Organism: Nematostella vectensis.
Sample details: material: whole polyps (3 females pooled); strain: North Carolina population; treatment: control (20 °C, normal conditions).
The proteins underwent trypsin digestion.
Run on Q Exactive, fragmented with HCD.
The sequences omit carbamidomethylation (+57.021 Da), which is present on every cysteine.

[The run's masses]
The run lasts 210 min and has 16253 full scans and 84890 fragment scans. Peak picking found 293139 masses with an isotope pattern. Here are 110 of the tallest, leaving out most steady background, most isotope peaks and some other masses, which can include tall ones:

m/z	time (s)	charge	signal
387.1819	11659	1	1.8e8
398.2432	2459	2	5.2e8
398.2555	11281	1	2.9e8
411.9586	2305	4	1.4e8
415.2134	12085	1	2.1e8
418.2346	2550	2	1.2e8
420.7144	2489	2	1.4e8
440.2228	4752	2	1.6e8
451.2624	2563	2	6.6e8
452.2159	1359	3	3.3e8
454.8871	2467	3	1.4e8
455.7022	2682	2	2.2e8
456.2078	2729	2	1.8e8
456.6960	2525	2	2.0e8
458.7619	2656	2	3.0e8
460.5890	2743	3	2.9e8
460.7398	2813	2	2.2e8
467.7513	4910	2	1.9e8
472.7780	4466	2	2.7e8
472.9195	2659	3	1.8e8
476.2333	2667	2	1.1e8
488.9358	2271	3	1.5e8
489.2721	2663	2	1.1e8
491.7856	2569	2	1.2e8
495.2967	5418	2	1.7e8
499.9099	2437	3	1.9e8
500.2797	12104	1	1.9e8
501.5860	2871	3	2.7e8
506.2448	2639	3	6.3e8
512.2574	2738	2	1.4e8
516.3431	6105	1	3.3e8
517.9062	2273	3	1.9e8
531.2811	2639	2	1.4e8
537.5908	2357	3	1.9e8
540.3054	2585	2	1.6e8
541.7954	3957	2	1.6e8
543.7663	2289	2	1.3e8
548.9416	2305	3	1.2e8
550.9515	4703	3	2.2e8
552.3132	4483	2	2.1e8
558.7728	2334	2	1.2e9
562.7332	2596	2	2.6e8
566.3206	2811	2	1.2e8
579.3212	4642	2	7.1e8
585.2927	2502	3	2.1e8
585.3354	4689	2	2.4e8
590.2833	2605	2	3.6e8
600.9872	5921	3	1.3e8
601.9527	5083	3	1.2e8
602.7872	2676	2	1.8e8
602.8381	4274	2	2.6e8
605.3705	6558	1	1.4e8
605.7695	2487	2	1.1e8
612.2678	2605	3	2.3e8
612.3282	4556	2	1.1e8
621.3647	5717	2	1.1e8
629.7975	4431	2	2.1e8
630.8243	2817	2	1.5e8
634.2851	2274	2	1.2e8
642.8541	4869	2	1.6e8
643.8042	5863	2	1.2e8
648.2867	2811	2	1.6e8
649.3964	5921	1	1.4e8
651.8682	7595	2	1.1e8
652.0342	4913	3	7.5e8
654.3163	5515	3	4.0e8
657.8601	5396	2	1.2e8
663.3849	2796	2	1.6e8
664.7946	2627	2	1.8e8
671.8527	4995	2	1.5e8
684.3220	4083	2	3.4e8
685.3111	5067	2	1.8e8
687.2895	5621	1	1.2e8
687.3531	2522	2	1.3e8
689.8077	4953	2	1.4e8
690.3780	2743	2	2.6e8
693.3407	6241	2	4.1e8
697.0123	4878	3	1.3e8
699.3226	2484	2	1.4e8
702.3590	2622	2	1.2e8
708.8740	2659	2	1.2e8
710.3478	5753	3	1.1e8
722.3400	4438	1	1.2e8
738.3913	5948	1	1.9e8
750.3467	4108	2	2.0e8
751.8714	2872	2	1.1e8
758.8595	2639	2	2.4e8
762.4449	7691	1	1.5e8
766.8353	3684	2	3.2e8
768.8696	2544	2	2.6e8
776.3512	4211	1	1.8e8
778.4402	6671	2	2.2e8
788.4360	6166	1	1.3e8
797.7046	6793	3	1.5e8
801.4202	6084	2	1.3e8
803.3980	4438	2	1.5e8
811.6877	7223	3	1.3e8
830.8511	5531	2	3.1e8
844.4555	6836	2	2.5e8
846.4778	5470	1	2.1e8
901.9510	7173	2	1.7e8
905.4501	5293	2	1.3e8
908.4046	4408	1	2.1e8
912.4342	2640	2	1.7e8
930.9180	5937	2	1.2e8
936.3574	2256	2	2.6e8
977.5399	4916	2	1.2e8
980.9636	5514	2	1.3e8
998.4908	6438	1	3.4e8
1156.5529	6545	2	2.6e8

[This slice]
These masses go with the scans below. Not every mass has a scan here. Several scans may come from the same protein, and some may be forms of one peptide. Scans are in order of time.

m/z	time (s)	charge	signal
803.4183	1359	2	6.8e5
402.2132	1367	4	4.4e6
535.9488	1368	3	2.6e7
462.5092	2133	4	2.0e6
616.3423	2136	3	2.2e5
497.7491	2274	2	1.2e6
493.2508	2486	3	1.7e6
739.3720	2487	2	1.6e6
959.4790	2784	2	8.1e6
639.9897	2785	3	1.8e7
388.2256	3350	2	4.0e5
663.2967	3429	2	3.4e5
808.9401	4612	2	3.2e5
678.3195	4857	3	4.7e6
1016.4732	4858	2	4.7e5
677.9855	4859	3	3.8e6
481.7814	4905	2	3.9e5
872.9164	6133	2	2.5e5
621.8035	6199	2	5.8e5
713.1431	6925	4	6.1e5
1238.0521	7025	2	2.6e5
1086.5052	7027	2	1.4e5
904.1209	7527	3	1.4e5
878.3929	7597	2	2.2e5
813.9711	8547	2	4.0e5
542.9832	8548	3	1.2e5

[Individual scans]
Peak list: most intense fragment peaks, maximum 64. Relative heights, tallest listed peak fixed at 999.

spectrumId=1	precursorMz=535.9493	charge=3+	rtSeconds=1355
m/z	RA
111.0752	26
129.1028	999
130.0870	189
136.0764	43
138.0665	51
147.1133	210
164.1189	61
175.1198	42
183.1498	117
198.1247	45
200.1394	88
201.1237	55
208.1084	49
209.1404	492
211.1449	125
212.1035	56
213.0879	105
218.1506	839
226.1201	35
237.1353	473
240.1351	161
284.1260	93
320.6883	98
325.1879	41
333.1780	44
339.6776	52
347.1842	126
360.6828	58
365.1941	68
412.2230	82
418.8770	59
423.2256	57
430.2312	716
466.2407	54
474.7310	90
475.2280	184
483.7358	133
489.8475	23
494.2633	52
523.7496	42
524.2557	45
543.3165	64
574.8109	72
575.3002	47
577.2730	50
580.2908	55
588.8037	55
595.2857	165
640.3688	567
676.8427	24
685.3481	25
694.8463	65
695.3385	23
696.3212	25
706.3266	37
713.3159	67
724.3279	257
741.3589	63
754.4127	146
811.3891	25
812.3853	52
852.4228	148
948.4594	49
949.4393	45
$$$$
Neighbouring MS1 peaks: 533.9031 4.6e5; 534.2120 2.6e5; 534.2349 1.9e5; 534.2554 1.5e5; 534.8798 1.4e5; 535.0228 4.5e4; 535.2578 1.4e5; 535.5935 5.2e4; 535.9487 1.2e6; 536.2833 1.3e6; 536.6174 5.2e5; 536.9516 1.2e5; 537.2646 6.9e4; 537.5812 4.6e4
ID: HVQTEEKNPLPDAK
Confidence: 0.99
Source protein: Thypedin (NEMVEDRAFT_v1g238389, A7RHW3)
What each peak is: y1-H2O (129.10), y1-NH3 (130.09), y1 (147.11), internal PL-CO (183.15), y2-H2O (200.14), y2-NH3 (201.12), a2 (209.14), internal PL (211.14), internal NP (212.10), internal PD (213.09), y2 (218.15), b2 (237.14), internal PDA (284.13), y6(2+) (320.69), internal NPL (325.19), y3 (333.18), b3-H2O (347.18), b3 (365.19), y4-H2O (412.22), internal PLPD (423.23), y4 (430.23), b4 (466.24), b8-H2O(2+) (474.73), b8-NH3(2+) (475.23), b8(2+) (483.74), internal PLPDA (494.26), b9-NH3(2+) (523.75), b9-NH3(2+)+i (524.26), y5 (543.32), b5-H2O (577.27), b10-NH3(2+) (580.29), b10(2+) (588.80), b5 (595.29), y6 (640.37), y12-NH3(2+) (676.84), y12(2+) (685.35), b12(2+) (694.85), b6 (724.33), y7 (754.41), b7 (852.42), b8-H2O (948.46), b8-NH3 (949.44)

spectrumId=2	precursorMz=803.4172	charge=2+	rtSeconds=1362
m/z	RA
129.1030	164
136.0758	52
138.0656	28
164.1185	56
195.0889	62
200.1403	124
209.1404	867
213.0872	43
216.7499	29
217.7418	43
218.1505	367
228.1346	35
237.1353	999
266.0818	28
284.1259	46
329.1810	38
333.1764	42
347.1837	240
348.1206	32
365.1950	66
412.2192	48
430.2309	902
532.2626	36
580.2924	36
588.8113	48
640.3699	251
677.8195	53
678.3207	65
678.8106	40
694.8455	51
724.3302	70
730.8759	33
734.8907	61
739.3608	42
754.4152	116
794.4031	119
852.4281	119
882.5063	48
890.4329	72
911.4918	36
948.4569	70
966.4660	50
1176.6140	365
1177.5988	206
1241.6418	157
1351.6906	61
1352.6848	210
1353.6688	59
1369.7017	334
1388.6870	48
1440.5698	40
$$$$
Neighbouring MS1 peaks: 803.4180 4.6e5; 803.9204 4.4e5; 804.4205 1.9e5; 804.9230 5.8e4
Same neutral mass as scan 1, at another charge and at about the same time. The peaks in common include scan 1's b7, b10(2+), b12(2+), y2, y3, y4, y6 and y7.
ID: HVQTEEKNPLPDAK
Confidence: 0.99
Source protein: Thypedin (NEMVEDRAFT_v1g238389, A7RHW3)
What each peak is: y1-H2O (129.10), y2-H2O (200.14), a2 (209.14), internal PD (213.09), y2 (218.15), internal VQ (228.13), b2 (237.14), internal PDA (284.13), internal VQT (329.18), y3 (333.18), b3-H2O (347.18), b3 (365.20), y4-H2O (412.22), y4 (430.23), b9(2+) (532.26), b10-NH3(2+) (580.29), b10(2+) (588.81), y6 (640.37), b12(2+) (694.85), b6 (724.33), y13(2+) (734.89), y7 (754.42), p-H2O(2+) (794.40), b7 (852.43), y8 (882.51), b8-H2O (948.46), b8 (966.47), b10 (1176.61), y11 (1241.64), y12-H2O (1351.69), y12-NH3 (1352.68), y12 (1369.70), b12 (1388.69)

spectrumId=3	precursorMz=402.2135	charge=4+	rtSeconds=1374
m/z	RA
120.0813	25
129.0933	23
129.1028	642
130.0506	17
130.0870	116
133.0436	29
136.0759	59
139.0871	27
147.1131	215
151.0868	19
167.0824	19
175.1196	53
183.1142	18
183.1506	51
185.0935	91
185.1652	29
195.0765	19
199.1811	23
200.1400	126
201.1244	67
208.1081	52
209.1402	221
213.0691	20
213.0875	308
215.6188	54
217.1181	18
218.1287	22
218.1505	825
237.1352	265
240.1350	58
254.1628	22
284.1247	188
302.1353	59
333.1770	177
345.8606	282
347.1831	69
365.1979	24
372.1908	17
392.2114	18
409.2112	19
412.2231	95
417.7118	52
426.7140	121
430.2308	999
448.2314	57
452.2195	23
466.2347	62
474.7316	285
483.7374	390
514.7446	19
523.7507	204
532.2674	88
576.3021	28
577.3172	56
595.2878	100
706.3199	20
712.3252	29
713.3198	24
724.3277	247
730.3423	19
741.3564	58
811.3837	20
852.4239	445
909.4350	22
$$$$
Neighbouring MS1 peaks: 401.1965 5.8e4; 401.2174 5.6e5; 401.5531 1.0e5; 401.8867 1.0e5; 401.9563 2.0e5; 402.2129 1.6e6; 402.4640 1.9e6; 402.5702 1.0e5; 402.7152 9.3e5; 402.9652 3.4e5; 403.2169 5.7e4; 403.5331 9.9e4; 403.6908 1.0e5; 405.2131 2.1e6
The same neutral mass as scan 1, at another charge and at about the same time. Shared peaks include that scan's b5, b6, b7, b8(2+), y1, y2, y3 and y4.
ID: HVQTEEKNPLPDAK
Confidence: 0.99
Source protein: Thypedin (NEMVEDRAFT_v1g238389, A7RHW3)
What each peak is: y1-H2O (129.10), y1-NH3 (130.09), y1 (147.11), internal PD-CO (185.09), y2-H2O (200.14), y2-NH3 (201.12), a2 (209.14), internal PD (213.09), y4(2+) (215.62), y2 (218.15), b2 (237.14), internal PDA (284.12), y3 (333.18), b3-H2O (347.18), b3 (365.20), internal EKN (372.19), y4-H2O (412.22), b7-H2O(2+) (417.71), b7(2+) (426.71), y4 (430.23), b4-H2O (448.23), b8-H2O(2+) (474.73), b8(2+) (483.74), b9-NH3(2+) (523.75), b9(2+) (532.27), b5 (595.29), b6-H2O (706.32), b6 (724.33), b7 (852.42)

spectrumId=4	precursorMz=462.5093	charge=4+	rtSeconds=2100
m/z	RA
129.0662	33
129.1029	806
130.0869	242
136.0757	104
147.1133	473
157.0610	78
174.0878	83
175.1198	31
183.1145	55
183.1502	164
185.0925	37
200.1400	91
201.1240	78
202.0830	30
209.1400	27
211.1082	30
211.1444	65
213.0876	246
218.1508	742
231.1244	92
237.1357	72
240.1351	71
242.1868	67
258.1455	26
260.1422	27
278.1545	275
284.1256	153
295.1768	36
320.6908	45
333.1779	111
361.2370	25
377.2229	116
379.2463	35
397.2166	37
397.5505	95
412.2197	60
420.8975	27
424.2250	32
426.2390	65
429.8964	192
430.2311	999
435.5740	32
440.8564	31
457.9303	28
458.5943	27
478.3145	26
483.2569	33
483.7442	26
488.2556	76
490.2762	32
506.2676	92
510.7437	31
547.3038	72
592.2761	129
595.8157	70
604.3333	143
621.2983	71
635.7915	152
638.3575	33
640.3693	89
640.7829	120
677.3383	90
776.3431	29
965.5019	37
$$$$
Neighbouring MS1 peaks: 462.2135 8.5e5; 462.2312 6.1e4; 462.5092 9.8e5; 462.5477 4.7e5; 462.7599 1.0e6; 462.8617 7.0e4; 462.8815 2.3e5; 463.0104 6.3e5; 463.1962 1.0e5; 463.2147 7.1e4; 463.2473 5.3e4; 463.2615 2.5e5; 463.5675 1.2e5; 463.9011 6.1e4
Against scan 1, the neutral mass is about 241.18 Da heavier. Recurring here: scan 1's y1, y2, y3, y4, y6 and y6(2+). Shifted by that mass, divided by the ion's charge: scan 1's b2 to 478.31 (b4 here), b6 to 965.50 (b8 here), b8(2+) to 604.33 (b10(2+) here).
ID: LKHVQTEEKNPLPDAK
Confidence: 0.99
Source protein: Thypedin (NEMVEDRAFT_v1g238389, A7RHW3)
What each peak is: y1-H2O (129.10), y1-NH3 (130.09), y1 (147.11), internal PL-CO (183.15), internal PD-CO (185.09), y2-H2O (200.14), y2-NH3 (201.12), internal HV-CO (209.14), internal PL (211.14), internal PD (213.09), y2 (218.15), internal HV (237.14), internal EK-H2O (240.14), b2 (242.19), internal EK (258.15), internal PDA (284.13), b5-NH3(2+) (295.18), y6(2+) (320.69), y3 (333.18), b3-H2O (361.24), b3 (379.25), y4-H2O (412.22), y4 (430.23), b11(3+) (435.57), b4 (478.31), b8(2+) (483.26), b9(2+) (547.30), b10-NH3(2+) (595.82), b10(2+) (604.33), y6 (640.37), b8 (965.50)

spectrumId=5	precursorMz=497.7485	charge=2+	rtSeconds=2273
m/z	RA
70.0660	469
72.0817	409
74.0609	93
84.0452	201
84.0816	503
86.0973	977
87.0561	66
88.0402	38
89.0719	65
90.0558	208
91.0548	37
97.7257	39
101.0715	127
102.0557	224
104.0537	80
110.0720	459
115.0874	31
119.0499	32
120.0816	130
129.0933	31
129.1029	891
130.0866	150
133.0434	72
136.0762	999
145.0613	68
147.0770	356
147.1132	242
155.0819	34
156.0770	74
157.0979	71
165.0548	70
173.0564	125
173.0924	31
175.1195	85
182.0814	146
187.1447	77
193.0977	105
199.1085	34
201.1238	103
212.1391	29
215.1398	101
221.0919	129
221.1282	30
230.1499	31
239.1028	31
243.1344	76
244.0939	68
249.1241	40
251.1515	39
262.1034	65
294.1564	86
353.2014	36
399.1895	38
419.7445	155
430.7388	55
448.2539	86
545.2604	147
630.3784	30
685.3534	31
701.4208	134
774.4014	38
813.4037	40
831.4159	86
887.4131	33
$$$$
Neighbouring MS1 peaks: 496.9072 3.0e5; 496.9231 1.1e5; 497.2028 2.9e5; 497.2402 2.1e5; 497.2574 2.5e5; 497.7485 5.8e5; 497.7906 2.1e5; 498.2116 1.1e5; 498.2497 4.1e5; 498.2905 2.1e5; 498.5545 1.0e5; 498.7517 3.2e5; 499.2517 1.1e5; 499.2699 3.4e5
ID: YGTKPSVDGA
Confidence: 0.99
Source protein: Short-chain collagen C4-like (NEMVEDRAFT_v1g124848, A7SNH5)
What each peak is: immonium P (70.07), immonium V (72.08), immonium T (74.06), immonium K-NH3 (84.08), immonium D (88.04), y1 (90.06), immonium Y (136.08), y2 (147.08), a2 (193.10), b2 (221.09), y3-H2O (244.09), y3 (262.10), internal PSVD (399.19), y6 (545.26), y8 (774.40), y9-H2O (813.40), y9 (831.42), b9-H2O (887.41)

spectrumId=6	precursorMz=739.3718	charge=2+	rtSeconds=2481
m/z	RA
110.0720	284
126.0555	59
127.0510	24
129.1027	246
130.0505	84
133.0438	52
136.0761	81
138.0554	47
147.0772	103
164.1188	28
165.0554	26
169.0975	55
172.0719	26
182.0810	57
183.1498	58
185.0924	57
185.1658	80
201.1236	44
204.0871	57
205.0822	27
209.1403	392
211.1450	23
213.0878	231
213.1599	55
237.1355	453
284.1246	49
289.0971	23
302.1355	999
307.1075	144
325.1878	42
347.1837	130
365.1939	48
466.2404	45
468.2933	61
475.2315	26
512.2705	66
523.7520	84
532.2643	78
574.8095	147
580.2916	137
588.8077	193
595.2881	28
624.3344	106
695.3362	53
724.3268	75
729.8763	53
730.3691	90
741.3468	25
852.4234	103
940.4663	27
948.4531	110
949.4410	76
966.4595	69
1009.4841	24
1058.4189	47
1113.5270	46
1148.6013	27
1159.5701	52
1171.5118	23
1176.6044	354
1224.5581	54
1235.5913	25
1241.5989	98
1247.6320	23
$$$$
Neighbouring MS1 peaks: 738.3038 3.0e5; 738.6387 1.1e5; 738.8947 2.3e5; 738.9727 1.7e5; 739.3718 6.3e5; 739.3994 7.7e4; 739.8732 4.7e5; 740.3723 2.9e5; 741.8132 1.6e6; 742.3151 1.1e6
Compared with scan 2, the neutral mass is about 128.09 Da lighter. The peaks in common include that scan's b2, b3, b6, b7, b8, b9(2+), b10 and b10(2+). Moved by the same mass: scan 2's y3 to 205.08 (y2 here), y4 to 302.14 (y3 here), y6 to 512.27 (y5 here), y12 to 1241.60 (y11 here).
ID: HVQTEEKNPLPDA
Confidence: 0.99
Source protein: Thypedin (NEMVEDRAFT_v1g238389, A7RHW3)
What each peak is: immonium H (110.07), internal PL-CO (183.15), internal PD-CO (185.09), y2 (205.08), a2 (209.14), internal PL (211.15), internal PD (213.09), b2 (237.14), y3-H2O (284.12), y3 (302.14), internal NPL (325.19), b3-H2O (347.18), b3 (365.19), b4 (466.24), y5 (512.27), b9-NH3(2+) (523.75), b9(2+) (532.26), b10-NH3(2+) (580.29), b10(2+) (588.81), b5 (595.29), b6 (724.33), p-H2O(2+) (730.37), b7 (852.42), b8-H2O (948.45), b8-NH3 (949.44), b8 (966.46), a10 (1148.60), b10-NH3 (1159.57), b10 (1176.60), y11 (1241.60)

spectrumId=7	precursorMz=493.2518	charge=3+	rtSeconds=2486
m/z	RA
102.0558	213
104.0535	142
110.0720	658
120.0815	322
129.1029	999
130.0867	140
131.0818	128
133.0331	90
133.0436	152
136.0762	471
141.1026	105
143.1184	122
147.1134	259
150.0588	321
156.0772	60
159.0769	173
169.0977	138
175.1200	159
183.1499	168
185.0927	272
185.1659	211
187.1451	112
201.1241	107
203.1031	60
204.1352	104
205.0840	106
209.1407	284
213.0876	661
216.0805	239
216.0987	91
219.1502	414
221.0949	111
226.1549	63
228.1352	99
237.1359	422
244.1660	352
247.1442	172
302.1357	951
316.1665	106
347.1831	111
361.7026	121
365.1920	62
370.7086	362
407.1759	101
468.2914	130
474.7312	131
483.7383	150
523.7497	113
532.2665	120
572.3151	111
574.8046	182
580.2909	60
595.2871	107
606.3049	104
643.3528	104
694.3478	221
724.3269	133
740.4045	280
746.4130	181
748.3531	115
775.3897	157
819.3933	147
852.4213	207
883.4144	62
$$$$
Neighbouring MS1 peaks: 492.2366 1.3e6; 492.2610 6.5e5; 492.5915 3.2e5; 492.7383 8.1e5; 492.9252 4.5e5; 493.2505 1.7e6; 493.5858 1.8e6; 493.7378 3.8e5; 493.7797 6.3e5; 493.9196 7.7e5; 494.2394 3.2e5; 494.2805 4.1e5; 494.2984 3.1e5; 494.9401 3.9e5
Same neutral mass as scan 6, in a different charge state and at about the same time. Shared peaks include that scan's b2, b3, b5, b6, b7, b9(2+), y2 and y3.
ID: HVQTEEKNPLPDA
Confidence: 0.99
Source protein: Thypedin (NEMVEDRAFT_v1g238389, A7RHW3)
What each peak is: immonium E (102.06), immonium H (110.07), y2 (205.08), a2 (209.14), b2 (237.14), y3 (302.14), b3-H2O (347.18), b3 (365.19), b8-H2O(2+) (474.73), b8(2+) (483.74), b9-NH3(2+) (523.75), b9(2+) (532.27), b10-NH3(2+) (580.29), b5 (595.29), b6 (724.33), b7 (852.42)

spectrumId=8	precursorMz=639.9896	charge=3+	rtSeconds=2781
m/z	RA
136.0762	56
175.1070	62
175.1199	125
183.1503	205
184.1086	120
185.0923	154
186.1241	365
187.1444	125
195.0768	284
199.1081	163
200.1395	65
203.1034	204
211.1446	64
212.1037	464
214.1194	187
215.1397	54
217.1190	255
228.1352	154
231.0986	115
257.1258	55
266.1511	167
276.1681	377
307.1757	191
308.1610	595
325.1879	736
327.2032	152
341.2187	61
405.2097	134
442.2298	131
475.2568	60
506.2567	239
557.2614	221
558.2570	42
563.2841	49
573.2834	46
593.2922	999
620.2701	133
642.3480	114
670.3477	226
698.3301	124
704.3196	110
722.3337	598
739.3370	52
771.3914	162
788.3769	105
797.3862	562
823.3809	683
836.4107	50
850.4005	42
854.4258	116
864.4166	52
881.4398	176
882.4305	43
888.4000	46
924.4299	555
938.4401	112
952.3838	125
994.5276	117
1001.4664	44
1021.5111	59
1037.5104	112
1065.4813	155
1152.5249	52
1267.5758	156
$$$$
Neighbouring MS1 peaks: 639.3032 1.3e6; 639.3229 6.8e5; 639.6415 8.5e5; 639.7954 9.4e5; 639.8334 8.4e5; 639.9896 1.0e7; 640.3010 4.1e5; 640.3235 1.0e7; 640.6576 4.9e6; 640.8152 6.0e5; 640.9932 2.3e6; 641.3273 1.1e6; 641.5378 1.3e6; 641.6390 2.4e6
ID: NPLPTKDDITTESTETR
Confidence: 0.99
Source protein: Thypedin (NEMVEDRAFT_v1g238389, A7RHW3)
What each peak is: internal TT-CO (175.11), y1 (175.12), internal PL-CO (183.15), a2 (184.11), internal TT-H2O (185.09), internal IT-CO (187.14), b2-NH3 (195.08), internal PT (199.11), internal TT (203.10), internal PL (211.14), b2 (212.10), internal IT (215.14), internal TE (231.10), y2 (276.17), b3-H2O (307.18), b3-NH3 (308.16), b3 (325.19), internal PTK (327.20), y3 (405.21), internal PTKD (442.23), y4 (506.26), internal PTKDD (557.26), y5 (593.29), internal PTKDDI (670.35), y12(2+) (698.33), y6-H2O (704.32), y6 (722.33), y14-H2O(2+) (788.38), y14(2+) (797.39), y7 (823.38), b8-NH3 (864.42), b8 (881.44), y8 (924.43), b9 (994.53), y9 (1037.51), y11 (1267.58)

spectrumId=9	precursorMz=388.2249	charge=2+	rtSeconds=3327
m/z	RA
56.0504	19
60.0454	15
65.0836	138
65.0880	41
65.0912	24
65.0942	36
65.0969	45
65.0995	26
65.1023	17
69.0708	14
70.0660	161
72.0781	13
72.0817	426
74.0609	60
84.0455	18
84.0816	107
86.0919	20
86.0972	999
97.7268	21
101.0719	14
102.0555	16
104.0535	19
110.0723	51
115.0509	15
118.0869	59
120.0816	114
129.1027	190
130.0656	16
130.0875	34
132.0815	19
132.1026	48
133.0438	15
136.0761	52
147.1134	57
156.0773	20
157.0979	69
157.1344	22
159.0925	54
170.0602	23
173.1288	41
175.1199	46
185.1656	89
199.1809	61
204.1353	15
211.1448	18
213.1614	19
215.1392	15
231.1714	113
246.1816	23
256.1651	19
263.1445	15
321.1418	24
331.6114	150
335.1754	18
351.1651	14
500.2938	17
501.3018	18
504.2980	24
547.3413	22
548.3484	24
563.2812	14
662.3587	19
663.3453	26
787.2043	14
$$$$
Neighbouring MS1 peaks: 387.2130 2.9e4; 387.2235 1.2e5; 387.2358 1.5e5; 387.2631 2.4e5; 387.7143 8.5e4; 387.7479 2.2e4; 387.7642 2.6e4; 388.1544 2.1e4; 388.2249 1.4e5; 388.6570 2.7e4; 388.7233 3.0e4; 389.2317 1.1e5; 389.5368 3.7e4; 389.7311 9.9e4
ID: IVDIMGK
Confidence: 0.95
Source protein: Glycerol-3-phosphate dehydrogenase (NEMVEDRAFT_v1g246617, A7SPN7)
What each peak is: immonium V (72.08), immonium K-NH3 (84.08), immonium L/I (86.10), immonium M (104.05), y1-H2O (129.10), y1-NH3 (130.09), y1 (147.11), a2 (185.17), y2 (204.14), b2 (213.16), y3 (335.18), y5 (563.28), y6 (662.36)

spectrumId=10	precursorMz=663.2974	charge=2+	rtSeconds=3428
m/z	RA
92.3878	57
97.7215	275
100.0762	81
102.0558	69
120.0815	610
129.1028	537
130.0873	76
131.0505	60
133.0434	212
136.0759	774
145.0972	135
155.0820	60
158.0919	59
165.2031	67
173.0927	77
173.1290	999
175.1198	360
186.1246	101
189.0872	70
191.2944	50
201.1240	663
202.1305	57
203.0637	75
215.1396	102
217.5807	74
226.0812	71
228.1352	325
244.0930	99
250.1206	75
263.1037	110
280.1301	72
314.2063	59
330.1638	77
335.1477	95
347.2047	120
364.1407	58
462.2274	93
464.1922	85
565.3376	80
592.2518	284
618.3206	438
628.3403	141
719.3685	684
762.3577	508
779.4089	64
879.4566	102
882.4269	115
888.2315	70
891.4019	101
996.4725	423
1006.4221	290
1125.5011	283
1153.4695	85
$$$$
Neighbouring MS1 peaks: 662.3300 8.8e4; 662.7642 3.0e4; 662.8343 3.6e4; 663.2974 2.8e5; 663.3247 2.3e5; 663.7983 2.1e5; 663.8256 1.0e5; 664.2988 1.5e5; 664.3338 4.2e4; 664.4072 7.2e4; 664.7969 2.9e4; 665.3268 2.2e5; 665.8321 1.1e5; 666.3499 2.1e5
ID: ATFDEGLQECR
Confidence: 0.99
Source protein: DNA mismatch repair protein MSH2 (NEMVEDRAFT_v1g188431, A7SD83)
What each peak is: immonium E (102.06), immonium F (120.08), immonium C(cam) (133.04), a2 (145.10), b2-H2O (155.08), y1-NH3 (158.09), b2 (173.09), y1 (175.12), y2 (335.15), y3 (464.19), y4 (592.25), y6 (762.36), y7 (891.40), y8 (1006.42)
Looks chimeric with: SLENYTGVDTAR (2+), giving b2 (201.12), b3 (330.16), y3 (347.20), y6 (618.32), y7 (719.37), y8 (882.43), y9 (996.47)

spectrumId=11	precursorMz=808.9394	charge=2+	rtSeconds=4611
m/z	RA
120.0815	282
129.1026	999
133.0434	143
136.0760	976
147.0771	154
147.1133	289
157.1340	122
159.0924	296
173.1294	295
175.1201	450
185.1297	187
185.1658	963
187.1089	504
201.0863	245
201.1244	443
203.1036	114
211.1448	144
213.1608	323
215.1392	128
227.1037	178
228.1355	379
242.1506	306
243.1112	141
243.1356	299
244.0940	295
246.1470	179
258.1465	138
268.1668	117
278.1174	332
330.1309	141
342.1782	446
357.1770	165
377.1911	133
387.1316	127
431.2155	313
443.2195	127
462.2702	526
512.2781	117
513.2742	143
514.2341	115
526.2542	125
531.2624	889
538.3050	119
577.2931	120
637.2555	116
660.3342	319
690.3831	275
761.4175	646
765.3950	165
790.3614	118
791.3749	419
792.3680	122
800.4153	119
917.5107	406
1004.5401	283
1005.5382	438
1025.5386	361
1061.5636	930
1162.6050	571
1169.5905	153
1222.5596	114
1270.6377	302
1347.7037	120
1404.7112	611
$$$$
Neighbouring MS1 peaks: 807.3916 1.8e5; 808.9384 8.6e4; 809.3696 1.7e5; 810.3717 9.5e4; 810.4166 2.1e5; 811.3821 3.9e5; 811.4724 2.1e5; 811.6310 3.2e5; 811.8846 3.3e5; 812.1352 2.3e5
ID: VIGGGATGSGVALDSVTR
Confidence: 0.99
Source protein: Glycerol-3-phosphate dehydrogenase (NEMVEDRAFT_v1g246617, A7SPN7)
What each peak is: y1 (175.12), a2 (185.17), b2 (213.16), internal IGG (228.14), internal GGGA (243.11), y4 (462.27), b7-H2O (538.31), y5 (577.29), y6 (690.38), y7 (761.42), p-NH3(2+) (800.42), y9 (917.51), y10 (1004.54), y11 (1061.56), y12 (1162.61), y15 (1347.70), y16 (1404.71)

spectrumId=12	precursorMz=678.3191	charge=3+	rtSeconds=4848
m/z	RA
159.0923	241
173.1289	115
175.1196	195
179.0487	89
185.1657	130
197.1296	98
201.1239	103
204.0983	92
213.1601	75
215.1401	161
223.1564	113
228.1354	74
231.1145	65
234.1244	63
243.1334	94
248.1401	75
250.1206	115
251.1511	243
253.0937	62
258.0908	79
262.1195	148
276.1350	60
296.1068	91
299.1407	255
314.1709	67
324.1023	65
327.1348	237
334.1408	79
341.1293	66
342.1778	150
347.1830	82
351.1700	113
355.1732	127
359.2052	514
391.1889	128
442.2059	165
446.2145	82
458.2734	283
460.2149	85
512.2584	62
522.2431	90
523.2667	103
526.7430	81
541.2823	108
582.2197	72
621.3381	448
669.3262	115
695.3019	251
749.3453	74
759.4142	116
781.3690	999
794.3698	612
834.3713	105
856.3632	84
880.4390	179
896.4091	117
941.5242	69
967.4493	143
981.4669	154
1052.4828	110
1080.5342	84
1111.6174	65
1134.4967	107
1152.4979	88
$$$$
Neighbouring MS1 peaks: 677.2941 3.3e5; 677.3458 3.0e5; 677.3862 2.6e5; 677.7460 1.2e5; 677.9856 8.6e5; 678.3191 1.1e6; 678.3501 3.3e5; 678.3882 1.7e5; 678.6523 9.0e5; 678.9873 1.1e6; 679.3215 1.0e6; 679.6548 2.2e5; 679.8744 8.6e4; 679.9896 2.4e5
ID: VLDDHDVPCTVCYVPSR with an M+1 precursor
Confidence: 0.99
Source protein: Short-chain collagen C4-like (NEMVEDRAFT_v1g124848, A7SNH5)
What each peak is: internal TV-CO (173.13), y1 (175.12), a2 (185.17), internal VP (197.13), internal TV (201.12), b2 (213.16), internal DH (253.09), internal PC (258.09), internal CY-CO (296.11), internal CY (324.10), y3-NH3 (342.18), y3 (359.21), y6(2+) (391.19), b8(2+) (446.21), y4 (458.27), internal VCYV (522.24), y5 (621.34), y11(2+) (669.33), b6 (695.30), y6 (781.37), b7 (794.37), y7 (880.44), b10-H2O (1134.50), b10 (1152.50)

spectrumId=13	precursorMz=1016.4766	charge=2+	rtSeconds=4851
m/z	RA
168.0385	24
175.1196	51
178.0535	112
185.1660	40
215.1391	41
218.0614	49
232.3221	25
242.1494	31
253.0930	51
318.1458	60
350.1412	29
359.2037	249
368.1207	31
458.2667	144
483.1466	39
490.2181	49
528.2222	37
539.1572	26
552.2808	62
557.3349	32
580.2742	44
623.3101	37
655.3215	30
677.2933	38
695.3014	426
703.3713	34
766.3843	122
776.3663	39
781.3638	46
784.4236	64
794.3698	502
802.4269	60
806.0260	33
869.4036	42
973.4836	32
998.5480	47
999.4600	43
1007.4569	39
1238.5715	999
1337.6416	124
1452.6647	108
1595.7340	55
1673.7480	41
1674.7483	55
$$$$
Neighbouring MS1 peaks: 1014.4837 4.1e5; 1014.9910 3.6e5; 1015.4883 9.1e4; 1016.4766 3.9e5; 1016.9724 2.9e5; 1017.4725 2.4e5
ID: VLDDHDVPCTVCYVPSR
Confidence: 0.90
Source protein: Short-chain collagen C4-like (NEMVEDRAFT_v1g124848, A7SNH5)
What each peak is: y1 (175.12), a2 (185.17), internal DH (253.09), y3 (359.20), internal DDH (368.12), y4 (458.27), internal DDHD (483.15), a5 (552.28), b5 (580.27), b6-H2O (677.29), b6 (695.30), b7-H2O (776.37), y6 (781.36), b7 (794.37), p-H2O(2+) (1007.46), y10 (1238.57), y11 (1337.64), y12 (1452.66), b14 (1673.75), b14+i (1674.75)

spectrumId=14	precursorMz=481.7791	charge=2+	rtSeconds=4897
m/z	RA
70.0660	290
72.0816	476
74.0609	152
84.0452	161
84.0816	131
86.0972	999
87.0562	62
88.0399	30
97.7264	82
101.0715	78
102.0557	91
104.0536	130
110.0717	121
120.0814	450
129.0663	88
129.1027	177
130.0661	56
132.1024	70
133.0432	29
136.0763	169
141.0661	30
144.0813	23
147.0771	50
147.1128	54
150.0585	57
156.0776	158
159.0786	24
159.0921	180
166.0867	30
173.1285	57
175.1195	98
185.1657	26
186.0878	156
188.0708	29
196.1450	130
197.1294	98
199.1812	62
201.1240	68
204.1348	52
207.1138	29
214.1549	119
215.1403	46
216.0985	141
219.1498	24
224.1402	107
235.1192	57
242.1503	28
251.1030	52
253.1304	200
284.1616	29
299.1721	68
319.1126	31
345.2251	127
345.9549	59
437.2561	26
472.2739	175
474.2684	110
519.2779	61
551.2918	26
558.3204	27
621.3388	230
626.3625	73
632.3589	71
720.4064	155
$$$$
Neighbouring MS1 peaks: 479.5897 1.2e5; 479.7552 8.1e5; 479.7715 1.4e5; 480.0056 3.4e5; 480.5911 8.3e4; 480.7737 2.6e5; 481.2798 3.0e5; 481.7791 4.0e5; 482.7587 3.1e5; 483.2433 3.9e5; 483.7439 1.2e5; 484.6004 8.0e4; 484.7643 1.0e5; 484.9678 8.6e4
ID: ANLLNIAPH
Confidence: 0.75
Other candidates: something else (0.25)
Source protein: Glycerol-3-phosphate dehydrogenase (NEMVEDRAFT_v1g246617, A7SPN7), if the peptide is right
What each peak is: immonium P (70.07), immonium L/I (86.10), immonium N (87.06), immonium H (110.07), y1 (156.08), b2 (186.09), y2-H2O (235.12), y2 (253.13), b3 (299.17), y4 (437.26), y5 (551.29)

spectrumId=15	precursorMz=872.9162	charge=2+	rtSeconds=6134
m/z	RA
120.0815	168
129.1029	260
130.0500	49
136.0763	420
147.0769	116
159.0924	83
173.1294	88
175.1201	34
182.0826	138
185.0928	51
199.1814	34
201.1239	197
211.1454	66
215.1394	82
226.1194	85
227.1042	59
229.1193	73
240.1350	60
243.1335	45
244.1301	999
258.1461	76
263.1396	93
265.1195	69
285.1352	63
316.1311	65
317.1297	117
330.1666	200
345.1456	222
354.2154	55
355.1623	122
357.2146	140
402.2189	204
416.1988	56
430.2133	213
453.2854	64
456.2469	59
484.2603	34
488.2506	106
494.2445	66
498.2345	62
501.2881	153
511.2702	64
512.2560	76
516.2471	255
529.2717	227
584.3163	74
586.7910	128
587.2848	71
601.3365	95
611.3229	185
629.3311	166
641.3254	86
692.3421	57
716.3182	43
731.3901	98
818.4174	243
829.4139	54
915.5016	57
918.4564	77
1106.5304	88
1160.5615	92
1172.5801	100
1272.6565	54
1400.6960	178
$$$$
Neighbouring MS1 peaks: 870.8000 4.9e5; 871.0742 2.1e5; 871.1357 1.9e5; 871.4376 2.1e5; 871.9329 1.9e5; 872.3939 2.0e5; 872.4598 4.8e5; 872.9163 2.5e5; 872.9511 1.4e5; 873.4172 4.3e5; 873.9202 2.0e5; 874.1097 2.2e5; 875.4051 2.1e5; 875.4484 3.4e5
ID: RVDVNFSPQEVEYY
Confidence: 0.80
Other candidates: something else (0.20)
Source protein: Glycerol-3-phosphate dehydrogenase (NEMVEDRAFT_v1g246617, A7SPN7), if the peptide is right
What each peak is: immonium F (120.08), immonium Y (136.08), y1 (182.08), y2 (345.15), internal PQE (355.16), b5 (584.32), b10(2+) (586.79), b12-NH3(2+) (692.34), b6 (731.39), b7 (818.42), b10 (1172.58), b12 (1400.70)

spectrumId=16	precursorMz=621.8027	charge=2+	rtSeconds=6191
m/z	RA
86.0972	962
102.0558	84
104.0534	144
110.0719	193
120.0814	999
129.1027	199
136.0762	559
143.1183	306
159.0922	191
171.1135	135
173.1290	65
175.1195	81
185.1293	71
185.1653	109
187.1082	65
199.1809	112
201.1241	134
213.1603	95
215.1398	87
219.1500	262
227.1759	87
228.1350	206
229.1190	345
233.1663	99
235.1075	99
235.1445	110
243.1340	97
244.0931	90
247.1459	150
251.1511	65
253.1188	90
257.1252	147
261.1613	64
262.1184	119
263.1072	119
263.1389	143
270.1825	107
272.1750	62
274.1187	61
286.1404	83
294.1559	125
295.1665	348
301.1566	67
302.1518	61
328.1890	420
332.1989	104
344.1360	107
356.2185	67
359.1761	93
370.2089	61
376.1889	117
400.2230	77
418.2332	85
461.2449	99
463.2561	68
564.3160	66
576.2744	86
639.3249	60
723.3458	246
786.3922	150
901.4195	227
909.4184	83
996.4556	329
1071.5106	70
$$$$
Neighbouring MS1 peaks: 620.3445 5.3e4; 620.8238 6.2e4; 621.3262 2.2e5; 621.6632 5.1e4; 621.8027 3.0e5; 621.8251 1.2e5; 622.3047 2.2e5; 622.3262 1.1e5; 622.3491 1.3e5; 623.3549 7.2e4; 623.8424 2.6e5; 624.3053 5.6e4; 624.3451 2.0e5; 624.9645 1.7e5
ID: VFSWFDTQGR
Confidence: 0.99
Source protein: Glycerol-3-phosphate dehydrogenase (NEMVEDRAFT_v1g246617, A7SPN7)
What each peak is: immonium F (120.08), immonium W (159.09), y1 (175.12), a2 (219.15), b2 (247.15), y4 (461.24), y5 (576.27), y6 (723.35), y7 (909.42), y8 (996.46)

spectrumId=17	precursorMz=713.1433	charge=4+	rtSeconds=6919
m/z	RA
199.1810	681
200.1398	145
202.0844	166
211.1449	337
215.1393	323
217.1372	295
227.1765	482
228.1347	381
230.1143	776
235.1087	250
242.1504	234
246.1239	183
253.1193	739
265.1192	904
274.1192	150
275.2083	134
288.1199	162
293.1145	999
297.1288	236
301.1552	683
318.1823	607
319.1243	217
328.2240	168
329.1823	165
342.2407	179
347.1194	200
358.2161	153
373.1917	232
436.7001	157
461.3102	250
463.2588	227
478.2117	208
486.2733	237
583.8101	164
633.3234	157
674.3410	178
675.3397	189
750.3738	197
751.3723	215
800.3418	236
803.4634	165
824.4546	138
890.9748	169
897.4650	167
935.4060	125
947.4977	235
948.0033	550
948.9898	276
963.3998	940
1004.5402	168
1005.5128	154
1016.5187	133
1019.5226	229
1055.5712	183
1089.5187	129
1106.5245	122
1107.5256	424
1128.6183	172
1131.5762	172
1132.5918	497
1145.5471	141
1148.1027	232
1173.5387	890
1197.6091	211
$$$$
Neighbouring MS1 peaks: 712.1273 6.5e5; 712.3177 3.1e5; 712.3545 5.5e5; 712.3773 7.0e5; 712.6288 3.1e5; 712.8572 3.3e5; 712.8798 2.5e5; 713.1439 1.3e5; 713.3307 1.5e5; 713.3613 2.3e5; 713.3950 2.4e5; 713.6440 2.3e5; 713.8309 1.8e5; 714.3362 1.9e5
ID: LLTQVGETLNDEQLHELINEVSVKK
Confidence: 0.90
Source protein: Glycerol-3-phosphate dehydrogenase (NEMVEDRAFT_v1g246617, A7SPN7)
What each peak is: a2 (199.18), b2 (227.18), y2 (275.21), b3 (328.22), y4 (461.31), y7 (803.46), b8-H2O (824.45), y15(2+) (890.97), y16(2+) (948.00), y17(2+) (1004.54), y20(2+) (1148.10)

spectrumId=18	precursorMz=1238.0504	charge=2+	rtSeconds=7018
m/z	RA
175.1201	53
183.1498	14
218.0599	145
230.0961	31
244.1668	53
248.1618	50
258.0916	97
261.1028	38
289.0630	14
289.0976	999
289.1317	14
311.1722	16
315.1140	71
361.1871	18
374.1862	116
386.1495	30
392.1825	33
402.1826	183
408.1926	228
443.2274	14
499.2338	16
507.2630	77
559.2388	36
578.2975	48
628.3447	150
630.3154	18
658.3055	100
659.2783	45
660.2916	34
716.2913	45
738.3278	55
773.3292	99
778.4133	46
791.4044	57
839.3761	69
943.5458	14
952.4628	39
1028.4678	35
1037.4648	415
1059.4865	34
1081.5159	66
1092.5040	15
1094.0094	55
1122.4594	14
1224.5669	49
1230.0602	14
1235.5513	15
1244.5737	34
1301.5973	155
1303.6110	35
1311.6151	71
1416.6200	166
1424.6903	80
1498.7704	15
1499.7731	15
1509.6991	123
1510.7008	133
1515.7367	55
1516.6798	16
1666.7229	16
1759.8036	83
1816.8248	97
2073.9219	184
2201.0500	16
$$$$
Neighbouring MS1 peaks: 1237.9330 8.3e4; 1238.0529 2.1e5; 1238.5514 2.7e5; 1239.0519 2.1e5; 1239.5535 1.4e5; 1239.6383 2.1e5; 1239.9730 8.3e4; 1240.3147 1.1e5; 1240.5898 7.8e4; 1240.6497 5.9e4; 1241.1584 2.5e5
ID: CGALPCGPFVDGYELTCAVCTK
Confidence: 0.99
Source protein: Short-chain collagen C4-like (NEMVEDRAFT_v1g124848, A7SNH5)
What each peak is: b2 (218.06), internal PC-CO (230.10), y2 (248.16), internal PC (258.09), a3 (261.10), b3 (289.10), internal PCG (315.11), a4 (374.19), b4 (402.18), y3 (408.19), b5 (499.23), y4 (507.26), internal PCGPF (559.24), y5 (578.30), internal PCGPFV (658.31), b7 (716.29), y6 (738.33), y7 (839.38), y8 (952.46), y18-H2O(2+) (1028.47), y18(2+) (1037.46), b10 (1059.49), y9 (1081.52), y19(2+) (1094.01), y10 (1244.57), y11 (1301.60), y12 (1416.62), y15 (1759.80), y16 (1816.82), y18 (2073.92)

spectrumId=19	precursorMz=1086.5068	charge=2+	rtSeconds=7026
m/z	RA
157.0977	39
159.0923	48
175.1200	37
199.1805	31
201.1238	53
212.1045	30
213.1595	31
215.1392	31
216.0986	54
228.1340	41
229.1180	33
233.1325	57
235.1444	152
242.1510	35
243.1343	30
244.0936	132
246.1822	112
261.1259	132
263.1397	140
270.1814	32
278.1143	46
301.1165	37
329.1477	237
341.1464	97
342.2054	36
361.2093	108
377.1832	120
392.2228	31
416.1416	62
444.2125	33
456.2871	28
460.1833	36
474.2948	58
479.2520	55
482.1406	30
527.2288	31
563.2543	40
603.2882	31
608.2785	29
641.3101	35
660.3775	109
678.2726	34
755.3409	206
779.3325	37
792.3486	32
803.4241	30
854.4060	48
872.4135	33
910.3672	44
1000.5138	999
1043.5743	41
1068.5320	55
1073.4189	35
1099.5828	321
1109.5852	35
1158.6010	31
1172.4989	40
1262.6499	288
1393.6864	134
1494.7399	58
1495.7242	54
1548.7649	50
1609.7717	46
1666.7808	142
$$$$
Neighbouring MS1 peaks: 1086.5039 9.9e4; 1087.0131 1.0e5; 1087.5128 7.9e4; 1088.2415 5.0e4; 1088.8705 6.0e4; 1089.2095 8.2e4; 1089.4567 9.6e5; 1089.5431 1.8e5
ID: VYNEGDTMYVPNEWLDVK
Confidence: 0.99
Source protein: VWFC domain-containing protein (NEMVEDRAFT_v1g196912, A7RGR2)
What each peak is: immonium W (159.09), internal LD-CO (201.12), internal PN (212.10), internal NE-CO (216.10), internal LD (229.12), a2 (235.14), internal NE (244.09), y2 (246.18), b2 (263.14), internal YN (278.11), internal NEG (301.12), internal PNE (341.15), y3 (361.21), b3 (377.18), internal NEGD (416.14), y4-H2O (456.29), y4 (474.29), internal PNEW (527.23), b5 (563.25), y5 (660.38), b6 (678.27), internal PNEWLD (755.34), b7 (779.33), b8 (910.37), y8 (1000.51), b9 (1073.42), y9 (1099.58), b10 (1172.50), y10 (1262.65), y11 (1393.69), y12 (1494.74), y13 (1609.77), y14 (1666.78)

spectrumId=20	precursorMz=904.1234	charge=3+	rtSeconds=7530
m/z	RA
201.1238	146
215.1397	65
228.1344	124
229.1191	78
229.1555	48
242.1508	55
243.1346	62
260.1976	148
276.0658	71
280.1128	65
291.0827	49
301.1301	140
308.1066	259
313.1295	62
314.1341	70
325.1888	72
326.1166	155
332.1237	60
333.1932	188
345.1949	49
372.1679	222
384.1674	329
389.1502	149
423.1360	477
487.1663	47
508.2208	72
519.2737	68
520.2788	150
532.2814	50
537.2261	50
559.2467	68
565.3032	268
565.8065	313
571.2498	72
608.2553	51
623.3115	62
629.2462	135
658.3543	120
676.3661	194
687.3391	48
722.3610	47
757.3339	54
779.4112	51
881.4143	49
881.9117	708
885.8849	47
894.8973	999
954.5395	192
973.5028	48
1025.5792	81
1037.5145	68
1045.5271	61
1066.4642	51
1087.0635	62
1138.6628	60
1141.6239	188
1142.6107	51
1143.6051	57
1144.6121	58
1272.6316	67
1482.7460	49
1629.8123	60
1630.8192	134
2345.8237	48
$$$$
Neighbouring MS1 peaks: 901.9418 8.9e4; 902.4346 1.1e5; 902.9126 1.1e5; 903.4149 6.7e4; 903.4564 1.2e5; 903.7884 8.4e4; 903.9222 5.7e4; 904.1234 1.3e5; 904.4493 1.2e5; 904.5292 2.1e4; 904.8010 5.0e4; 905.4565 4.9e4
ID: FCDLVETTIDLEQVENHEYLIK with an M+2 precursor
Confidence: 0.90
Source protein: DNA mismatch repair protein MSH2 (NEMVEDRAFT_v1g188431, A7SD83)
What each peak is: y2 (260.20), a2 (280.11), b2 (308.11), y5(2+) (333.19), b3 (423.14), y17(2+) (1037.51), y8 (1045.53), y18(2+) (1087.06), y19(2+) (1143.61), y9 (1144.61), y21-NH3(2+) (1272.63), y13 (1629.81), y13+i (1630.82)

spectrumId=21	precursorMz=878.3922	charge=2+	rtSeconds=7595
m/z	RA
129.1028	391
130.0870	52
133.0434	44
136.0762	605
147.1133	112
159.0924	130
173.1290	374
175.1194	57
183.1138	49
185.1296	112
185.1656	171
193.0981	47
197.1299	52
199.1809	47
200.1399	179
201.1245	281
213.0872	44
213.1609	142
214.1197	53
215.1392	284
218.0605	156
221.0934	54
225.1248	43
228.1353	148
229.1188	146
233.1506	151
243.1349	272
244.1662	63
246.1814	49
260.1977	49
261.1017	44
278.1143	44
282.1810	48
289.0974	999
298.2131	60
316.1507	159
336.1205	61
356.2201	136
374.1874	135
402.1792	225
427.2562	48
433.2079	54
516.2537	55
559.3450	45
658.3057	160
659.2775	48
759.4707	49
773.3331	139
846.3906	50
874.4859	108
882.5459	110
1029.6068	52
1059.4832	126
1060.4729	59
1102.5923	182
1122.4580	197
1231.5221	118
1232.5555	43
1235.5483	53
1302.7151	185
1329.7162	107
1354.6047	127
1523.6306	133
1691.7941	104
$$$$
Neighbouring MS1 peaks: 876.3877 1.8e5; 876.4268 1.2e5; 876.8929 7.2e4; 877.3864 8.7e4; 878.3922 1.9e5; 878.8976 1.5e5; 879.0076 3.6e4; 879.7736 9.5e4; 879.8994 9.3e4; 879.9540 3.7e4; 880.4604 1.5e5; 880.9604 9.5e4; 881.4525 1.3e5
Relative to scan 18, this peptide measures about 719.32 Da lighter. Shared peaks include that scan's b2, b3, b4 and b10. Shifted by that mass: scan 18's y8 to 233.15 (y2 here), y18 to 1354.60 (y12 here).
ID: CGALPCGPFVDGYELT
Confidence: 0.75
Other candidates: something else (0.25)
Source protein: Short-chain collagen C4-like (NEMVEDRAFT_v1g124848, A7SNH5), if the peptide is right
What each peak is: a1 (133.04), immonium Y (136.08), y2-H2O (215.14), b2 (218.06), y2 (233.15), a3 (261.10), internal ALP (282.18), b3 (289.10), internal DGY (336.12), a4 (374.19), b4 (402.18), internal PCGPFV (658.31), b10 (1059.48), b12 (1231.52), y12 (1354.60), b14 (1523.63)

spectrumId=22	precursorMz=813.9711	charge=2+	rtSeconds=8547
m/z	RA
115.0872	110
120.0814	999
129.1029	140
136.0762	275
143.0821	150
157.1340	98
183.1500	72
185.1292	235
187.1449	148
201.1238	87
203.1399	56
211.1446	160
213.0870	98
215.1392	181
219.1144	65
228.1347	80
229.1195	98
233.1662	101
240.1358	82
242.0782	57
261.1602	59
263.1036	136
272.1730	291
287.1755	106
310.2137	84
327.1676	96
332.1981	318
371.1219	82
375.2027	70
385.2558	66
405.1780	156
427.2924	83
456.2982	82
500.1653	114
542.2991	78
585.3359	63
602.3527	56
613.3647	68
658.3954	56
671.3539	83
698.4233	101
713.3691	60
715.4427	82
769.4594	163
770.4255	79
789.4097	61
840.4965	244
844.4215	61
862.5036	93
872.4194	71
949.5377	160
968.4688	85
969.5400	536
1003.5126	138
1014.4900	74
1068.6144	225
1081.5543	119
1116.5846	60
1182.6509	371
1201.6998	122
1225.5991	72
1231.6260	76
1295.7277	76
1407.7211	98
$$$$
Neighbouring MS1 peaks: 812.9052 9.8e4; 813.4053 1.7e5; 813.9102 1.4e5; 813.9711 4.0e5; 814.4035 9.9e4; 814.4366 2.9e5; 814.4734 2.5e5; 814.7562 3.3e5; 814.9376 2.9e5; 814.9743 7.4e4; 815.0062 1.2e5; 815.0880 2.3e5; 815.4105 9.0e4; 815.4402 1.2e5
ID: LAFLNVEAALEAIPR
Confidence: 0.99
Source protein: Glycerol-3-phosphate dehydrogenase (NEMVEDRAFT_v1g246617, A7SPN7)
What each peak is: internal AA-CO (115.09), immonium F (120.08), internal AA (143.08), a2 (157.13), internal IP-CO (183.15), b2 (185.13), internal VE-CO (201.12), internal IP (211.14), internal AF (219.11), internal LN (228.13), internal VE (229.12), internal FL-CO (233.17), internal FL (261.16), y2 (272.17), b3 (332.20), internal FLN (375.20), y3 (385.26), y4 (456.30), b5-NH3 (542.30), y5 (585.34), b6 (658.40), y6 (698.42), y7 (769.46), y8 (840.50), y9 (969.54), y10 (1068.61), y11 (1182.65), y12 (1295.73)

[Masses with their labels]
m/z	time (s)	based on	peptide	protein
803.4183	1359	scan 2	HVQTEEKNPLPDAK	Thypedin (A7RHW3)
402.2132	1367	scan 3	HVQTEEKNPLPDAK	Thypedin (A7RHW3)
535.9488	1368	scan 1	HVQTEEKNPLPDAK	Thypedin (A7RHW3)
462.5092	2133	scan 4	LKHVQTEEKNPLPDAK	Thypedin (A7RHW3)
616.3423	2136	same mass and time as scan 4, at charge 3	LKHVQTEEKNPLPDAK	Thypedin (A7RHW3)
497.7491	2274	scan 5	YGTKPSVDGA	Short-chain collagen C4-like (A7SNH5)
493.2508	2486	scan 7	HVQTEEKNPLPDA	Thypedin (A7RHW3)
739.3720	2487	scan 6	HVQTEEKNPLPDA	Thypedin (A7RHW3)
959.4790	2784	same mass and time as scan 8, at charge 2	NPLPTKDDITTESTETR	Thypedin (A7RHW3)
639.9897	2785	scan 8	NPLPTKDDITTESTETR	Thypedin (A7RHW3)
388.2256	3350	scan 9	IVDIMGK	Glycerol-3-phosphate dehydrogenase (A7SPN7)
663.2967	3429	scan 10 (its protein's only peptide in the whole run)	ATFDEGLQECR	DNA mismatch repair protein MSH2 (A7SD83) (rests on one peptide)
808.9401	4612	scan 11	VIGGGATGSGVALDSVTR	Glycerol-3-phosphate dehydrogenase (A7SPN7)
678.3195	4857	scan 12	VLDDHDVPCTVCYVPSR with an M+1 precursor	Short-chain collagen C4-like (A7SNH5)
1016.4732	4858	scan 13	VLDDHDVPCTVCYVPSR	Short-chain collagen C4-like (A7SNH5)
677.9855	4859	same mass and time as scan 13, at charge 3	VLDDHDVPCTVCYVPSR	Short-chain collagen C4-like (A7SNH5)
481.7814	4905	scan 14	ANLLNIAPH (uncertain)	Glycerol-3-phosphate dehydrogenase (A7SPN7), if the peptide is right
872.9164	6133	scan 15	RVDVNFSPQEVEYY (uncertain)	Glycerol-3-phosphate dehydrogenase (A7SPN7), if the peptide is right
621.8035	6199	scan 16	VFSWFDTQGR	Glycerol-3-phosphate dehydrogenase (A7SPN7)
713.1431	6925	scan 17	LLTQVGETLNDEQLHELINEVSVKK	Glycerol-3-phosphate dehydrogenase (A7SPN7)
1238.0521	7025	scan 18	CGALPCGPFVDGYELTCAVCTK	Short-chain collagen C4-like (A7SNH5)
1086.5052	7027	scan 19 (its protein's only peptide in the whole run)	VYNEGDTMYVPNEWLDVK	VWFC domain-containing protein (A7RGR2) (rests on one peptide)
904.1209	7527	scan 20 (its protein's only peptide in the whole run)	FCDLVETTIDLEQVENHEYLIK with an M+2 precursor	DNA mismatch repair protein MSH2 (A7SD83) (rests on one peptide)
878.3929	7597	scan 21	CGALPCGPFVDGYELT (uncertain)	Short-chain collagen C4-like (A7SNH5), if the peptide is right
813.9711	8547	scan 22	LAFLNVEAALEAIPR	Glycerol-3-phosphate dehydrogenase (A7SPN7)
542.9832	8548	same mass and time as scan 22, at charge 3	LAFLNVEAALEAIPR	Glycerol-3-phosphate dehydrogenase (A7SPN7)

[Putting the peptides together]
- Scans 1, 2, 3, 4, 6, 7 and 8: 4 peptides of Thypedin (NEMVEDRAFT_v1g238389, A7RHW3). These scans cover residues 298-314 and 325-340 of its 348 residues.
- Scans 5, 12, 13 and 18: 3 peptides of Short-chain collagen C4-like (NEMVEDRAFT_v1g124848, A7SNH5). These scans cover residues 10-26, 74-83 and 92-113 of its 113 residues. Scan 21 may belong here too.
- Scans 9, 11, 16, 17 and 22: 5 peptides of Glycerol-3-phosphate dehydrogenase (NEMVEDRAFT_v1g246617, A7SPN7). These scans cover residues 28-45, 516-537, 586-595 and 606-630 of its 680 residues. Scans 14 and 15 may belong here too.
- Scans 10 and 20: 2 peptides of DNA mismatch repair protein MSH2 (NEMVEDRAFT_v1g188431, A7SD83). These scans cover residues 307-339 of its 792 residues.